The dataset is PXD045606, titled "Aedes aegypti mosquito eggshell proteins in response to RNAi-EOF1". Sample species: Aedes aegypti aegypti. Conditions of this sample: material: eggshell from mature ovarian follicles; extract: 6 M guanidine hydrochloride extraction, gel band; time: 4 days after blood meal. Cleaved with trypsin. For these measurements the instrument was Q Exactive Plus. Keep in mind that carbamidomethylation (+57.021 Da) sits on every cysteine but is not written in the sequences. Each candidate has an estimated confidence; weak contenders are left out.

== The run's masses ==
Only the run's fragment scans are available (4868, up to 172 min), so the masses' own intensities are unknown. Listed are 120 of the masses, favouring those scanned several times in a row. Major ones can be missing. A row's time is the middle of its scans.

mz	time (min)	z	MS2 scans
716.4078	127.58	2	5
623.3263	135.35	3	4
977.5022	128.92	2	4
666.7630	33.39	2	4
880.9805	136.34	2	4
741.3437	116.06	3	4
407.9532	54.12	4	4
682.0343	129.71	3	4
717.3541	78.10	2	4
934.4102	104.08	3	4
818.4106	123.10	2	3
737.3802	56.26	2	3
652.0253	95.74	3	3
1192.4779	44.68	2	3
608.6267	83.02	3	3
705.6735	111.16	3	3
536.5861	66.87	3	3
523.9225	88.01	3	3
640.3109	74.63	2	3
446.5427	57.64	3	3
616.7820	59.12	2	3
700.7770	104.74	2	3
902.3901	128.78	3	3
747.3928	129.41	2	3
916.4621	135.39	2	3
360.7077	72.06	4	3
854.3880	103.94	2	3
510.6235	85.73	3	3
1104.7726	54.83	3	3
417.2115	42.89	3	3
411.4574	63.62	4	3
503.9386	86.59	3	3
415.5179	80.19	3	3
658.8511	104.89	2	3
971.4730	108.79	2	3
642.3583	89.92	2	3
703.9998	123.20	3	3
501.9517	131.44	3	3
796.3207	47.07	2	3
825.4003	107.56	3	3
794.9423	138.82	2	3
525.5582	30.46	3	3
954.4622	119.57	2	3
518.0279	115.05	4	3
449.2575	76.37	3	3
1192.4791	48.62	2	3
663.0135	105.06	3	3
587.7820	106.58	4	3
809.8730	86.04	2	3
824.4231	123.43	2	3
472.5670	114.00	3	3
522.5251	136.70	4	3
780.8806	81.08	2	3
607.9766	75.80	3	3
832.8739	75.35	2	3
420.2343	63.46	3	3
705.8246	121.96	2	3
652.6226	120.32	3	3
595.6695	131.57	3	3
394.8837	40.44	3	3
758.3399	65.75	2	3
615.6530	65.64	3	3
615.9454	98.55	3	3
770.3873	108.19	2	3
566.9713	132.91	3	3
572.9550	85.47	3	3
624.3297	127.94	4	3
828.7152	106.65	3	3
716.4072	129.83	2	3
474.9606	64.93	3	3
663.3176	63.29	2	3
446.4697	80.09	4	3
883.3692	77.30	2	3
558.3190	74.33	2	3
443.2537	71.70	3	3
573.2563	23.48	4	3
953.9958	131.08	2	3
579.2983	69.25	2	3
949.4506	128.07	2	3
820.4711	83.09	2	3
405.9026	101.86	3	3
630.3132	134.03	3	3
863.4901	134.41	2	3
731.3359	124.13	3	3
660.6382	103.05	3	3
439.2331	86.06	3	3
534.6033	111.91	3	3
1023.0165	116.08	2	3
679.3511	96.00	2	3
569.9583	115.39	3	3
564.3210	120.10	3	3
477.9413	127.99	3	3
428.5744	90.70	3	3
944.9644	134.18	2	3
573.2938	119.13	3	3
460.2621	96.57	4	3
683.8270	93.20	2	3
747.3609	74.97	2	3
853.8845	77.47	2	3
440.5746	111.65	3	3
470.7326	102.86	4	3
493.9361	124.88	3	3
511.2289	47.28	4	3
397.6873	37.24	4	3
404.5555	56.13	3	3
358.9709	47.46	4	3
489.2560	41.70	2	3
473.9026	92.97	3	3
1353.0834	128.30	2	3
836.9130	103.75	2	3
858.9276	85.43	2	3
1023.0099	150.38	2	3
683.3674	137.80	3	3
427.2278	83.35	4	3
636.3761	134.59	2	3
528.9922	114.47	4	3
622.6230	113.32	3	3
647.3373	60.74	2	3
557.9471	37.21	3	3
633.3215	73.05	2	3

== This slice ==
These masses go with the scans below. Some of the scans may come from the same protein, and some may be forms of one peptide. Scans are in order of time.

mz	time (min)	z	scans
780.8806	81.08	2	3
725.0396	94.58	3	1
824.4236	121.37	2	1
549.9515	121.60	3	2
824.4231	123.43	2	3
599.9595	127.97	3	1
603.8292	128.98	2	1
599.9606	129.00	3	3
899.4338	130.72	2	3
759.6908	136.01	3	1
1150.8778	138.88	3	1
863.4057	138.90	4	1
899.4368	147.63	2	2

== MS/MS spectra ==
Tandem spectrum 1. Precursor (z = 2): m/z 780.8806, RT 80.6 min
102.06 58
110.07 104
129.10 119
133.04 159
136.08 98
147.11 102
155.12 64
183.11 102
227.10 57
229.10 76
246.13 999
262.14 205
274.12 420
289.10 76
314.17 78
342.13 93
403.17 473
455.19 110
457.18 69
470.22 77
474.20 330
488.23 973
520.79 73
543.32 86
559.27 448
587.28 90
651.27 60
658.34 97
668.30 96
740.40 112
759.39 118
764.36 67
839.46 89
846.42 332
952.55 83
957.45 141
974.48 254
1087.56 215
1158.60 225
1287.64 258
Sequence: CLEALQSTVAPEDK
ID confidence: firm, 99%
Protein: Uncharacterized protein (5566896, A0A1S4EX07)
Identified fragments:
102.06 58 imm. E
110.07 104 none
129.10 119 y1-H2O
133.04 159 a1
136.08 98 none
147.11 102 y1
155.12 64 none
183.11 102 none
227.10 57 PE internal
229.10 76 none
246.13 999 a2
262.14 205 y2
274.12 420 b2
289.10 76 none
314.17 78 LEA internal
342.13 93 PED internal
403.17 473 b3
455.19 110 none
457.18 69 none
470.22 77 y4-H2O
474.20 330 b4
488.23 973 y4
520.79 73 none
543.32 86 none
559.27 448 y5
587.28 90 b5
651.27 60 none
658.34 97 y6
668.30 96 none
740.40 112 none
759.39 118 y7
764.36 67 none
839.46 89 none
846.42 332 y8
952.55 83 none
957.45 141 y9-NH3
974.48 254 y9
1087.56 215 y10
1158.60 225 y11
1287.64 258 y12

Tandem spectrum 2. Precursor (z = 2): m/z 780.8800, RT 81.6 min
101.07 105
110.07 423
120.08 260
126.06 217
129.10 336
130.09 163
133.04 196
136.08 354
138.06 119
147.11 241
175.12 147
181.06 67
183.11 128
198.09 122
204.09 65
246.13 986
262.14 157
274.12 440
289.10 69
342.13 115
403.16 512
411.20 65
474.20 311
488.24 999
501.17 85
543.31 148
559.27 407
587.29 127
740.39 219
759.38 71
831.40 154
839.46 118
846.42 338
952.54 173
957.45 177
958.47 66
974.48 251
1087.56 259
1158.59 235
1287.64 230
Same precursor as scan 1. The peaks in common include scan 1's y2, y4, y5, y8, y9, y10, y11 and y12.
Sequence: CLEALQSTVAPEDK
ID confidence: firm, 99%
Protein: Uncharacterized protein (5566896, A0A1S4EX07)
Identified fragments:
101.07 105 imm. Q
110.07 423 none
120.08 260 none
126.06 217 none
129.10 336 y1-H2O
130.09 163 y1-NH3
133.04 196 a1
136.08 354 none
138.06 119 none
147.11 241 y1
175.12 147 none
181.06 67 none
183.11 128 none
198.09 122 none
204.09 65 none
246.13 986 a2
262.14 157 y2
274.12 440 b2
289.10 69 none
342.13 115 PED internal
403.16 512 b3
411.20 65 none
474.20 311 b4
488.24 999 y4
501.17 85 none
543.31 148 none
559.27 407 y5
587.29 127 b5
740.39 219 none
759.38 71 none
831.40 154 none
839.46 118 none
846.42 338 y8
952.54 173 none
957.45 177 y9-NH3
958.47 66 none
974.48 251 y9
1087.56 259 y10
1158.59 235 y11
1287.64 230 y12

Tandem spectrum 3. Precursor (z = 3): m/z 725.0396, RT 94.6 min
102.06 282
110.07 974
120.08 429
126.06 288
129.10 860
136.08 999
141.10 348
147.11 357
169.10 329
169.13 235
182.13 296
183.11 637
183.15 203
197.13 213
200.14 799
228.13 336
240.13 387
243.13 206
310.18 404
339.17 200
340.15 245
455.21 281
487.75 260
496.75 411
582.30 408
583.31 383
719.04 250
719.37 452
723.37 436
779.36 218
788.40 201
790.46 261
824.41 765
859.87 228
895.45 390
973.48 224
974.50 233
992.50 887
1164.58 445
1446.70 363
Sequence: QVELEKPLEDPATGNEIYK
ID confidence: good, 90%
Protein: V-type proton ATPase subunit a (5579216, A0A6I8TPP8)
Identified fragments:
102.06 282 imm. E
110.07 974 none
120.08 429 none
126.06 288 none
129.10 860 y1-H2O
136.08 999 imm. Y
141.10 348 PA-CO internal
147.11 357 y1
169.10 329 PA internal
169.13 235 none
182.13 296 none
183.11 637 none
183.15 203 none
197.13 213 none
200.14 799 a2
228.13 336 b2
240.13 387 none
243.13 206 EL internal
310.18 404 y2
339.17 200 b3-H2O
340.15 245 b3-NH3
455.21 281 PLED internal
487.75 260 y9-H2O 2+
496.75 411 y9 2+
582.30 408 b10-H2O 2+
583.31 383 none
719.04 250 precursor-H2O 3+
719.37 452 precursor-H2O 3+ isotope
723.37 436 y6
779.36 218 none
788.40 201 none
790.46 261 none
824.41 765 y7
859.87 228 none
895.45 390 y8
973.48 224 y17 2+
974.50 233 none
992.50 887 y9
1164.58 445 b10-NH3
1446.70 363 y13

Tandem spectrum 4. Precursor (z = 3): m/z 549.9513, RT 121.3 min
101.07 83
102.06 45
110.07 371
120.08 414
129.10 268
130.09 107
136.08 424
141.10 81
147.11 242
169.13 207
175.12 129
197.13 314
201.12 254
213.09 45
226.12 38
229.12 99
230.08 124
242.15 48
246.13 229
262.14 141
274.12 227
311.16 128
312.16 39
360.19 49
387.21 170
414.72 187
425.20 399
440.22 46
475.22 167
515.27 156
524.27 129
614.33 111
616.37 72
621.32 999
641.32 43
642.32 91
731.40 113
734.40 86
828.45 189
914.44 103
Sequence: CLLQVDNAIPVYDK
ID confidence: firm, 99%
Protein: AAEL010872-PA (AaeL_AAEL010872, Q16RQ6)
Identified fragments:
101.07 83 imm. Q
102.06 45 none
110.07 371 none
120.08 414 none
129.10 268 y1-H2O
130.09 107 y1-NH3
136.08 424 imm. Y
141.10 81 none
147.11 242 y1
169.13 207 PV-CO internal
175.12 129 none
197.13 314 PV internal
201.12 254 none
213.09 45 none
226.12 38 none
229.12 99 none
230.08 124 DN internal
242.15 48 LQ internal
246.13 229 a2
262.14 141 y2
274.12 227 b2
311.16 128 y5 2+
312.16 39 none
360.19 49 PVY internal
387.21 170 b3
414.72 187 none
425.20 399 y3
440.22 46 none
475.22 167 PVYD internal
515.27 156 b4
524.27 129 y4
614.33 111 b5
616.37 72 none
621.32 999 y5
641.32 43 none
642.32 91 none
731.40 113 none
734.40 86 y6
828.45 189 none
914.44 103 b8

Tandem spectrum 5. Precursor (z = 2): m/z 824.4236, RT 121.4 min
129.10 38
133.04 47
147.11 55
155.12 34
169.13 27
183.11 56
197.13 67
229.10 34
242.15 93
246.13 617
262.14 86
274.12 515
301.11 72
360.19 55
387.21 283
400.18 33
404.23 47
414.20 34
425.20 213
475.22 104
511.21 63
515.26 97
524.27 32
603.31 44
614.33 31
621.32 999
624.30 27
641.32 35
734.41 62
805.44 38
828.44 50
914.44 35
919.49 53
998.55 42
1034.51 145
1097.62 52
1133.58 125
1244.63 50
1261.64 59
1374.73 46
The same neutral mass as scan 4, at another charge and at about the same time. The peaks in common include that scan's b5, b8, y1, y2, y3, y4, y5 and y6.
Sequence: CLLQVDNAIPVYDK
ID confidence: firm, 99%
Protein: AAEL010872-PA (AaeL_AAEL010872, Q16RQ6)
Identified fragments:
129.10 38 y1-H2O
133.04 47 a1
147.11 55 y1
155.12 34 none
169.13 27 PV-CO internal
183.11 56 none
197.13 67 PV internal
229.10 34 none
242.15 93 LQ internal
246.13 617 a2
262.14 86 y2
274.12 515 b2
301.11 72 DNA internal
360.19 55 PVY internal
387.21 283 b3
400.18 33 VDNA internal
404.23 47 none
414.20 34 DNAI internal
425.20 213 y3
475.22 104 PVYD internal
511.21 63 none
515.26 97 b4
524.27 32 y4
603.31 44 y5-H2O
614.33 31 b5
621.32 999 y5
624.30 27 none
641.32 35 none
734.41 62 y6
805.44 38 y7
828.44 50 none
914.44 35 b8
919.49 53 y8
998.55 42 none
1034.51 145 y9
1097.62 52 none
1133.58 125 y10
1244.63 50 none
1261.64 59 y11
1374.73 46 y12

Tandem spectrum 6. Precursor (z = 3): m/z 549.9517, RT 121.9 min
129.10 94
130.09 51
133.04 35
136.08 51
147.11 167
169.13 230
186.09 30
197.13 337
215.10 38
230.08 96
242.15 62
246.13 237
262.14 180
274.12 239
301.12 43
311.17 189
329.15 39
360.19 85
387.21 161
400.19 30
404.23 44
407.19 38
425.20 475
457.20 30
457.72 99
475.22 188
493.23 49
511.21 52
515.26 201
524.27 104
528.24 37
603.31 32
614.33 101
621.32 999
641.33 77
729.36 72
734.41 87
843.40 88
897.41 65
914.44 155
Same neutral mass as scan 5, in a different charge state and at about the same time. The peaks in common include scan 5's b5, b8, y1, y2, y3, y4, y5 and y6.
Sequence: CLLQVDNAIPVYDK
ID confidence: firm, 99%
Protein: AAEL010872-PA (AaeL_AAEL010872, Q16RQ6)
Identified fragments:
129.10 94 y1-H2O
130.09 51 y1-NH3
133.04 35 a1
136.08 51 imm. Y
147.11 167 y1
169.13 230 PV-CO internal
186.09 30 NA internal
197.13 337 PV internal
215.10 38 VD internal
230.08 96 DN internal
242.15 62 LQ internal
246.13 237 a2
262.14 180 y2
274.12 239 b2
301.12 43 DNA internal
311.17 189 y5 2+
329.15 39 VDN internal
360.19 85 PVY internal
387.21 161 b3
400.19 30 none
404.23 44 none
407.19 38 y3-H2O
425.20 475 y3
457.20 30 QVDN internal
457.72 99 none
475.22 188 PVYD internal
493.23 49 none
511.21 52 none
515.26 201 b4
524.27 104 y4
528.24 37 none
603.31 32 y5-H2O
614.33 101 b5
621.32 999 y5
641.33 77 none
729.36 72 b6
734.41 87 y6
843.40 88 b7
897.41 65 b8-NH3
914.44 155 b8

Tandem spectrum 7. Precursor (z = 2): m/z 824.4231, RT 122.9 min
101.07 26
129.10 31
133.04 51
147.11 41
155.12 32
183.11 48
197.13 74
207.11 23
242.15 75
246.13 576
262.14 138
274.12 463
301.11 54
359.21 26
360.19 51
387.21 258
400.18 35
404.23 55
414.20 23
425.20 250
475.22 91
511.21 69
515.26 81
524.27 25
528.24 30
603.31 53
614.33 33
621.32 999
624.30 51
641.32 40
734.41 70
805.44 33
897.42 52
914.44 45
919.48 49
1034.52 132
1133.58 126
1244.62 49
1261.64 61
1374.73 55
Same neutral mass as scan 4, at another charge, but 2 min later. The peaks in common include scan 4's b5, b8, y1, y2, y3, y4, y5 and y6.
Sequence: CLLQVDNAIPVYDK
ID confidence: firm, 99%
Protein: AAEL010872-PA (AaeL_AAEL010872, Q16RQ6)
Identified fragments:
101.07 26 imm. Q
129.10 31 y1-H2O
133.04 51 a1
147.11 41 y1
155.12 32 none
183.11 48 none
197.13 74 PV internal
207.11 23 none
242.15 75 LQ internal
246.13 576 a2
262.14 138 y2
274.12 463 b2
301.11 54 DNA internal
359.21 26 a3
360.19 51 PVY internal
387.21 258 b3
400.18 35 VDNA internal
404.23 55 none
414.20 23 DNAI internal
425.20 250 y3
475.22 91 PVYD internal
511.21 69 none
515.26 81 b4
524.27 25 y4
528.24 30 none
603.31 53 y5-H2O
614.33 33 b5
621.32 999 y5
624.30 51 none
641.32 40 none
734.41 70 y6
805.44 33 y7
897.42 52 b8-NH3
914.44 45 b8
919.48 49 y8
1034.52 132 y9
1133.58 126 y10
1244.62 49 none
1261.64 61 y11
1374.73 55 y12

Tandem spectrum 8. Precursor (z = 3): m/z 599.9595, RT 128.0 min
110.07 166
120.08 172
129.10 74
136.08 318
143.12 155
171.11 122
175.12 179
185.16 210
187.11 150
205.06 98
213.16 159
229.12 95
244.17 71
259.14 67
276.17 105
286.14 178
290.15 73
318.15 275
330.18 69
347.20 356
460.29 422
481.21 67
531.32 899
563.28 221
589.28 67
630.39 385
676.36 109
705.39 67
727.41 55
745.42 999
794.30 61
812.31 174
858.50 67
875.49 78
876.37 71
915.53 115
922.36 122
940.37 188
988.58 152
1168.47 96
Sequence: M[+15.9949]GLYTDDAGIDVALATR
ID confidence: firm, 99%
Protein: AAEL010872-PA (AaeL_AAEL010872, Q16RQ6)
Identified fragments:
110.07 166 none
120.08 172 none
129.10 74 none
136.08 318 imm. Y
143.12 155 GL-CO internal
171.11 122 GL internal
175.12 179 y1
185.16 210 none
187.11 150 none
205.06 98 b2
213.16 159 none
229.12 95 ID internal
244.17 71 none
259.14 67 y2-NH3
276.17 105 y2
286.14 178 GID internal
290.15 73 a3
318.15 275 b3
330.18 69 y3-NH3
347.20 356 y3
460.29 422 y4
481.21 67 b4
531.32 899 y5
563.28 221 none
589.28 67 none
630.39 385 y6
676.36 109 none
705.39 67 none
727.41 55 y7-H2O
745.42 999 y7
794.30 61 b7-H2O
812.31 174 b7
858.50 67 y8
875.49 78 none
876.37 71 none
915.53 115 y9
922.36 122 b9-H2O
940.37 188 b9
988.58 152 none
1168.47 96 b11

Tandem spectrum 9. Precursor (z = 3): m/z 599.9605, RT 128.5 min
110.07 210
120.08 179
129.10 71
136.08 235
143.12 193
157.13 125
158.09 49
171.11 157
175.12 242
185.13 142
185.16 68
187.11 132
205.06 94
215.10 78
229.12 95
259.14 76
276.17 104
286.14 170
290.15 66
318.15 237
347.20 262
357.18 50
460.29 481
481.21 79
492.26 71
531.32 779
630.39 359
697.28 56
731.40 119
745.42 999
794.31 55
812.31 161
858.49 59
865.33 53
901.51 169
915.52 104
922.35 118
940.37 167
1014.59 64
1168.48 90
Same precursor as scan 8. Shared peaks include scan 8's y1, y2, y3, y4, y5, y6, y7 and y9.
Sequence: M[+15.9949]GLYTDDAGIDVALATR
ID confidence: firm, 99%
Protein: AAEL010872-PA (AaeL_AAEL010872, Q16RQ6)
Identified fragments:
110.07 210 none
120.08 179 none
129.10 71 none
136.08 235 imm. Y
143.12 193 GL-CO internal
157.13 125 AL-CO internal
158.09 49 y1-NH3
171.11 157 GL internal
175.12 242 y1
185.13 142 AL internal
185.16 68 none
187.11 132 DV-CO internal
205.06 94 b2
215.10 78 DV internal
229.12 95 ID internal
259.14 76 y2-NH3
276.17 104 y2
286.14 170 GID internal
290.15 66 a3
318.15 237 b3
347.20 262 y3
357.18 50 DAGI internal
460.29 481 y4
481.21 79 b4
492.26 71 none
531.32 779 y5
630.39 359 y6
697.28 56 b6
731.40 119 none
745.42 999 y7
794.31 55 none
812.31 161 b7
858.49 59 none
865.33 53 none
901.51 169 none
915.52 104 y9
922.35 118 none
940.37 167 b9
1014.59 64 none
1168.48 90 b11

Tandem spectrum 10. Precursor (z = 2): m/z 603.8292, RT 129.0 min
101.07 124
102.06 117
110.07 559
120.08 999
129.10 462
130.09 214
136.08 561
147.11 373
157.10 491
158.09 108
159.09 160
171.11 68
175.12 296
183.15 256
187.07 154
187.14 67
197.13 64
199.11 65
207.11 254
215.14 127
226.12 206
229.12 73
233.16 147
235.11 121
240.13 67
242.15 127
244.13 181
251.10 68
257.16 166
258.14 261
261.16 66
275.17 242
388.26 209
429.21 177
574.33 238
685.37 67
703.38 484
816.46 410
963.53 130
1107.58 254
Sequence: VGSFIEWIQK
ID confidence: firm, 99%
Protein: limulus clotting factor C (AaeL_AAEL006586, Q175S1)
Identified fragments:
101.07 124 imm. Q
102.06 117 imm. E
110.07 559 none
120.08 999 imm. F
129.10 462 a2
130.09 214 y1-NH3
136.08 561 none
147.11 373 y1
157.10 491 b2
158.09 108 none
159.09 160 imm. W
171.11 68 none
175.12 296 none
183.15 256 none
187.07 154 none
187.14 67 none
197.13 64 none
199.11 65 none
207.11 254 SF-CO internal
215.14 127 none
226.12 206 b3-H2O
229.12 73 none
233.16 147 FI-CO internal
235.11 121 SF internal
240.13 67 none
242.15 127 IQ internal
244.13 181 b3
251.10 68 none
257.16 166 y2-H2O
258.14 261 y2-NH3
261.16 66 FI internal
275.17 242 y2
388.26 209 y3
429.21 177 IEW internal
574.33 238 y4
685.37 67 y5-H2O
703.38 484 y5
816.46 410 y6
963.53 130 y7
1107.58 254 y9

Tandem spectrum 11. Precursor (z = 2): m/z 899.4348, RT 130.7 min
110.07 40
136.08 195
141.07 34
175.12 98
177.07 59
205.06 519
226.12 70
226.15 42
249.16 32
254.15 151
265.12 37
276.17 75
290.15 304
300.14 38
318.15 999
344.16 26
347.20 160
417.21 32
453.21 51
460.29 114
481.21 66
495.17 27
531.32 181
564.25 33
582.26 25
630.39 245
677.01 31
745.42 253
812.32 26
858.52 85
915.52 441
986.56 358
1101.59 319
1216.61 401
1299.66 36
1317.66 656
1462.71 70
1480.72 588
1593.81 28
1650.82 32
The same neutral mass as scan 8, in a different charge state, but 3 min later. Shared peaks include that scan's y1, y2, y3, y4, y5, y6, y7 and y9.
Sequence: M[+15.9949]GLYTDDAGIDVALATR
ID confidence: firm, 99%
Protein: AAEL010872-PA (AaeL_AAEL010872, Q16RQ6)
Identified fragments:
110.07 40 none
136.08 195 imm. Y
141.07 34 b2-CH4SO
175.12 98 y1
177.07 59 a2
205.06 519 b2
226.12 70 none
226.15 42 none
249.16 32 none
254.15 151 b3-CH4SO
265.12 37 YT internal
276.17 75 y2
290.15 304 a3
300.14 38 b3-H2O
318.15 999 b3
344.16 26 none
347.20 160 y3
417.21 32 b4-CH4SO
453.21 51 a4
460.29 114 y4
481.21 66 b4
495.17 27 YTDD internal
531.32 181 y5
564.25 33 b5-H2O
582.26 25 b5
630.39 245 y6
677.01 31 none
745.42 253 y7
812.32 26 b7
858.52 85 none
915.52 441 y9
986.56 358 y10
1101.59 319 y11
1216.61 401 y12
1299.66 36 y13-H2O
1317.66 656 y13
1462.71 70 y14-H2O
1480.72 588 y14
1593.81 28 y15
1650.82 32 y16

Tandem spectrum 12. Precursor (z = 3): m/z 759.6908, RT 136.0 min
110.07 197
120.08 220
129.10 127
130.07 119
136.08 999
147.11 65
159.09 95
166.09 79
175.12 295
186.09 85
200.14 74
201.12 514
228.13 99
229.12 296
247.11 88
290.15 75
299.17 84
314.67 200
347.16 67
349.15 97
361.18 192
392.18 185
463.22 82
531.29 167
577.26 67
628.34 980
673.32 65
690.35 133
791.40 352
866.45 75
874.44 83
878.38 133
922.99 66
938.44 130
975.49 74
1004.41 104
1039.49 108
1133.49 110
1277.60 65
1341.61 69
Sequence: DLYANIVM[+15.9949]SGGTTM[+15.9949]YPGIADR
ID confidence: firm, 99%
Protein: a variant or close relative of Actin-1 (ACT-1, P49128)
Identified fragments:
110.07 197 none
120.08 220 none
129.10 127 none
130.07 119 none
136.08 999 imm. Y
147.11 65 none
159.09 95 none
166.09 79 none
175.12 295 y1
186.09 85 AN internal
200.14 74 NI-CO internal
201.12 514 a2
228.13 99 NI internal
229.12 296 b2
247.11 88 VM[+15.9949] internal
290.15 75 y2
299.17 84 ANI internal
314.67 200 y6 2+
347.16 67 none
349.15 97 YAN internal
361.18 192 y3
392.18 185 b3
463.22 82 b4
531.29 167 y5
577.26 67 b5
628.34 980 y6
673.32 65 b6-NH3
690.35 133 b6
791.40 352 y7
866.45 75 none
874.44 83 y8-CH4SO
878.38 133 none
922.99 66 none
938.44 130 y8
975.49 74 y9-CH4SO
1004.41 104 none
1039.49 108 y9
1133.49 110 none
1277.60 65 none
1341.61 69 y13

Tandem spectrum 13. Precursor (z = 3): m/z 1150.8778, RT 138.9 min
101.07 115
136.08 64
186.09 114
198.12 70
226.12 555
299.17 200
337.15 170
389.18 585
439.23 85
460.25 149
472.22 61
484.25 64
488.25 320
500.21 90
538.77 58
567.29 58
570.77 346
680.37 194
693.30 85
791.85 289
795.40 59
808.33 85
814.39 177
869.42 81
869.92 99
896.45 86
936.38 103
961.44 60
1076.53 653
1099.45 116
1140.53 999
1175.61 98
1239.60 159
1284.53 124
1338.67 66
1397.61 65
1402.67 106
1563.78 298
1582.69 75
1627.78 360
Sequence: LGQCYADQYGQLNAIQPQYVPM[+15.9949]TDLQYTR
ID confidence: firm, 99%
Protein: AAEL010872-PA (AaeL_AAEL010872, Q16RQ6)
Identified fragments:
101.07 115 imm. Q
136.08 64 imm. Y
186.09 114 GQ internal
198.12 70 QP-CO internal
226.12 555 QP internal
299.17 200 b3
337.15 170 none
389.18 585 PQY internal
439.23 85 y3
460.25 149 none
472.22 61 none
484.25 64 none
488.25 320 PQYV internal
500.21 90 none
538.77 58 y9-CH4SO 2+
567.29 58 y4
570.77 346 y9 2+
680.37 194 y5
693.30 85 b6
791.85 289 none
795.40 59 y6
808.33 85 b7
814.39 177 y13 2+
869.42 81 y14-H2O 2+
869.92 99 y14-H2O 2+ isotope
896.45 86 y7
936.38 103 b8
961.44 60 none
1076.53 653 y9-CH4SO
1099.45 116 b9
1140.53 999 y9
1175.61 98 y10-CH4SO
1239.60 159 y10
1284.53 124 b11
1338.67 66 y11-CH4SO
1397.61 65 b12
1402.67 106 y11
1563.78 298 y13-CH4SO
1582.69 75 b14
1627.78 360 y13

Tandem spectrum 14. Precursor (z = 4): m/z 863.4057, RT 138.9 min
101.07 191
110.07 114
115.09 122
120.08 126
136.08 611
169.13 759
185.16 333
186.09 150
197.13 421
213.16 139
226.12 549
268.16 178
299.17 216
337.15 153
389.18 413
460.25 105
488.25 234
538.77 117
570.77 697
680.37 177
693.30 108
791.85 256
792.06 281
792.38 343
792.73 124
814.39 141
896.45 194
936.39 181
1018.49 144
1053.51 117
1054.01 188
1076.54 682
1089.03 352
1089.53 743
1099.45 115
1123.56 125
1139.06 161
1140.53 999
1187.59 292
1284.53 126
The same neutral mass as scan 13, at another charge and at about the same time. Recurring here: scan 13's b8, b9, b11, y5, y7, y9, y9 2+ and y13 2+.
Sequence: LGQCYADQYGQLNAIQPQYVPM[+15.9949]TDLQYTR
ID confidence: good, 90%
Protein: AAEL010872-PA (AaeL_AAEL010872, Q16RQ6)
Identified fragments:
101.07 191 imm. Q
110.07 114 none
115.09 122 none
120.08 126 none
136.08 611 imm. Y
169.13 759 none
185.16 333 none
186.09 150 none
197.13 421 none
213.16 139 none
226.12 549 none
268.16 178 none
299.17 216 b3
337.15 153 none
389.18 413 PQY internal
460.25 105 none
488.25 234 PQYV internal
538.77 117 y9-CH4SO 2+
570.77 697 y9 2+
680.37 177 y5
693.30 108 b6
791.85 256 none
792.06 281 none
792.38 343 none
792.73 124 none
814.39 141 y13 2+
896.45 194 y7
936.39 181 b8
1018.49 144 y17-H2O 2+
1053.51 117 none
1054.01 188 none
1076.54 682 y9-CH4SO
1089.03 352 none
1089.53 743 none
1099.45 115 b9
1123.56 125 none
1139.06 161 y19-H2O 2+
1140.53 999 y9
1187.59 292 none
1284.53 126 b11

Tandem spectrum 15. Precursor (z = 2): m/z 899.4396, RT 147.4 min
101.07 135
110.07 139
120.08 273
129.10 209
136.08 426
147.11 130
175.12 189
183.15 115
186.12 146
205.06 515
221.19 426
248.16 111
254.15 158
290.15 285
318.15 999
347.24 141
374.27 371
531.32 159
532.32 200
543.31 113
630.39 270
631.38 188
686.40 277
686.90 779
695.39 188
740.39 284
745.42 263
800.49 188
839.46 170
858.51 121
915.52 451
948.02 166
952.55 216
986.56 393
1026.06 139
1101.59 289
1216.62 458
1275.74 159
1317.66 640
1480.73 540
Same neutral mass as scan 9, in a different charge state, but 19 min later. Recurring here: that scan's b2, b3, y1, y5, y6, y7 and y9.
Sequence: M[+15.9949]GLYTDDAGIDVALATR
ID confidence: firm, 99%
Protein: AAEL010872-PA (AaeL_AAEL010872, Q16RQ6)
Identified fragments:
101.07 135 none
110.07 139 none
120.08 273 none
129.10 209 none
136.08 426 imm. Y
147.11 130 none
175.12 189 y1
183.15 115 none
186.12 146 none
205.06 515 b2
221.19 426 none
248.16 111 none
254.15 158 b3-CH4SO
290.15 285 a3
318.15 999 b3
347.24 141 none
374.27 371 none
531.32 159 y5
532.32 200 none
543.31 113 none
630.39 270 y6
631.38 188 none
686.40 277 none
686.90 779 none
695.39 188 none
740.39 284 none
745.42 263 y7
800.49 188 none
839.46 170 none
858.51 121 y8
915.52 451 y9
948.02 166 none
952.55 216 none
986.56 393 y10
1026.06 139 none
1101.59 289 y11
1216.62 458 y12
1275.74 159 none
1317.66 640 y13
1480.73 540 y14

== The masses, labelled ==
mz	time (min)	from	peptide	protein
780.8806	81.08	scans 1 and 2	CLEALQSTVAPEDK	Uncharacterized protein (A0A1S4EX07)
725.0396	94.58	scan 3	QVELEKPLEDPATGNEIYK	V-type proton ATPase subunit a (A0A6I8TPP8)
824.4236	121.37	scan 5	CLLQVDNAIPVYDK	AAEL010872-PA (Q16RQ6)
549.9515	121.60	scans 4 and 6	CLLQVDNAIPVYDK	AAEL010872-PA (Q16RQ6)
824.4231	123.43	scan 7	CLLQVDNAIPVYDK	AAEL010872-PA (Q16RQ6)
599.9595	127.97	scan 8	M[+15.9949]GLYTDDAGIDVALATR	AAEL010872-PA (Q16RQ6)
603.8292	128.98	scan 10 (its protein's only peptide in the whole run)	VGSFIEWIQK	limulus clotting factor C (Q175S1) (rests on one peptide)
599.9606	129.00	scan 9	M[+15.9949]GLYTDDAGIDVALATR	AAEL010872-PA (Q16RQ6)
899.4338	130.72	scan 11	M[+15.9949]GLYTDDAGIDVALATR	AAEL010872-PA (Q16RQ6)
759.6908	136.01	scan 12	DLYANIVM[+15.9949]SGGTTM[+15.9949]YPGIADR	a variant or close relative of ACT-1
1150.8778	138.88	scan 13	LGQCYADQYGQLNAIQPQYVPM[+15.9949]TDLQYTR	AAEL010872-PA (Q16RQ6)
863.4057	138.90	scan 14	LGQCYADQYGQLNAIQPQYVPM[+15.9949]TDLQYTR	AAEL010872-PA (Q16RQ6)
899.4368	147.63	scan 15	M[+15.9949]GLYTDDAGIDVALATR	AAEL010872-PA (Q16RQ6)

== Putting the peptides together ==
- Scans 4, 5, 6, 7, 8, 9, 11, 13, 14 and 15: 3 peptides of AAEL010872-PA (AaeL_AAEL010872, Q16RQ6). These scans cover residues 92-105, 112-140 and 181-197 of its 298 residues.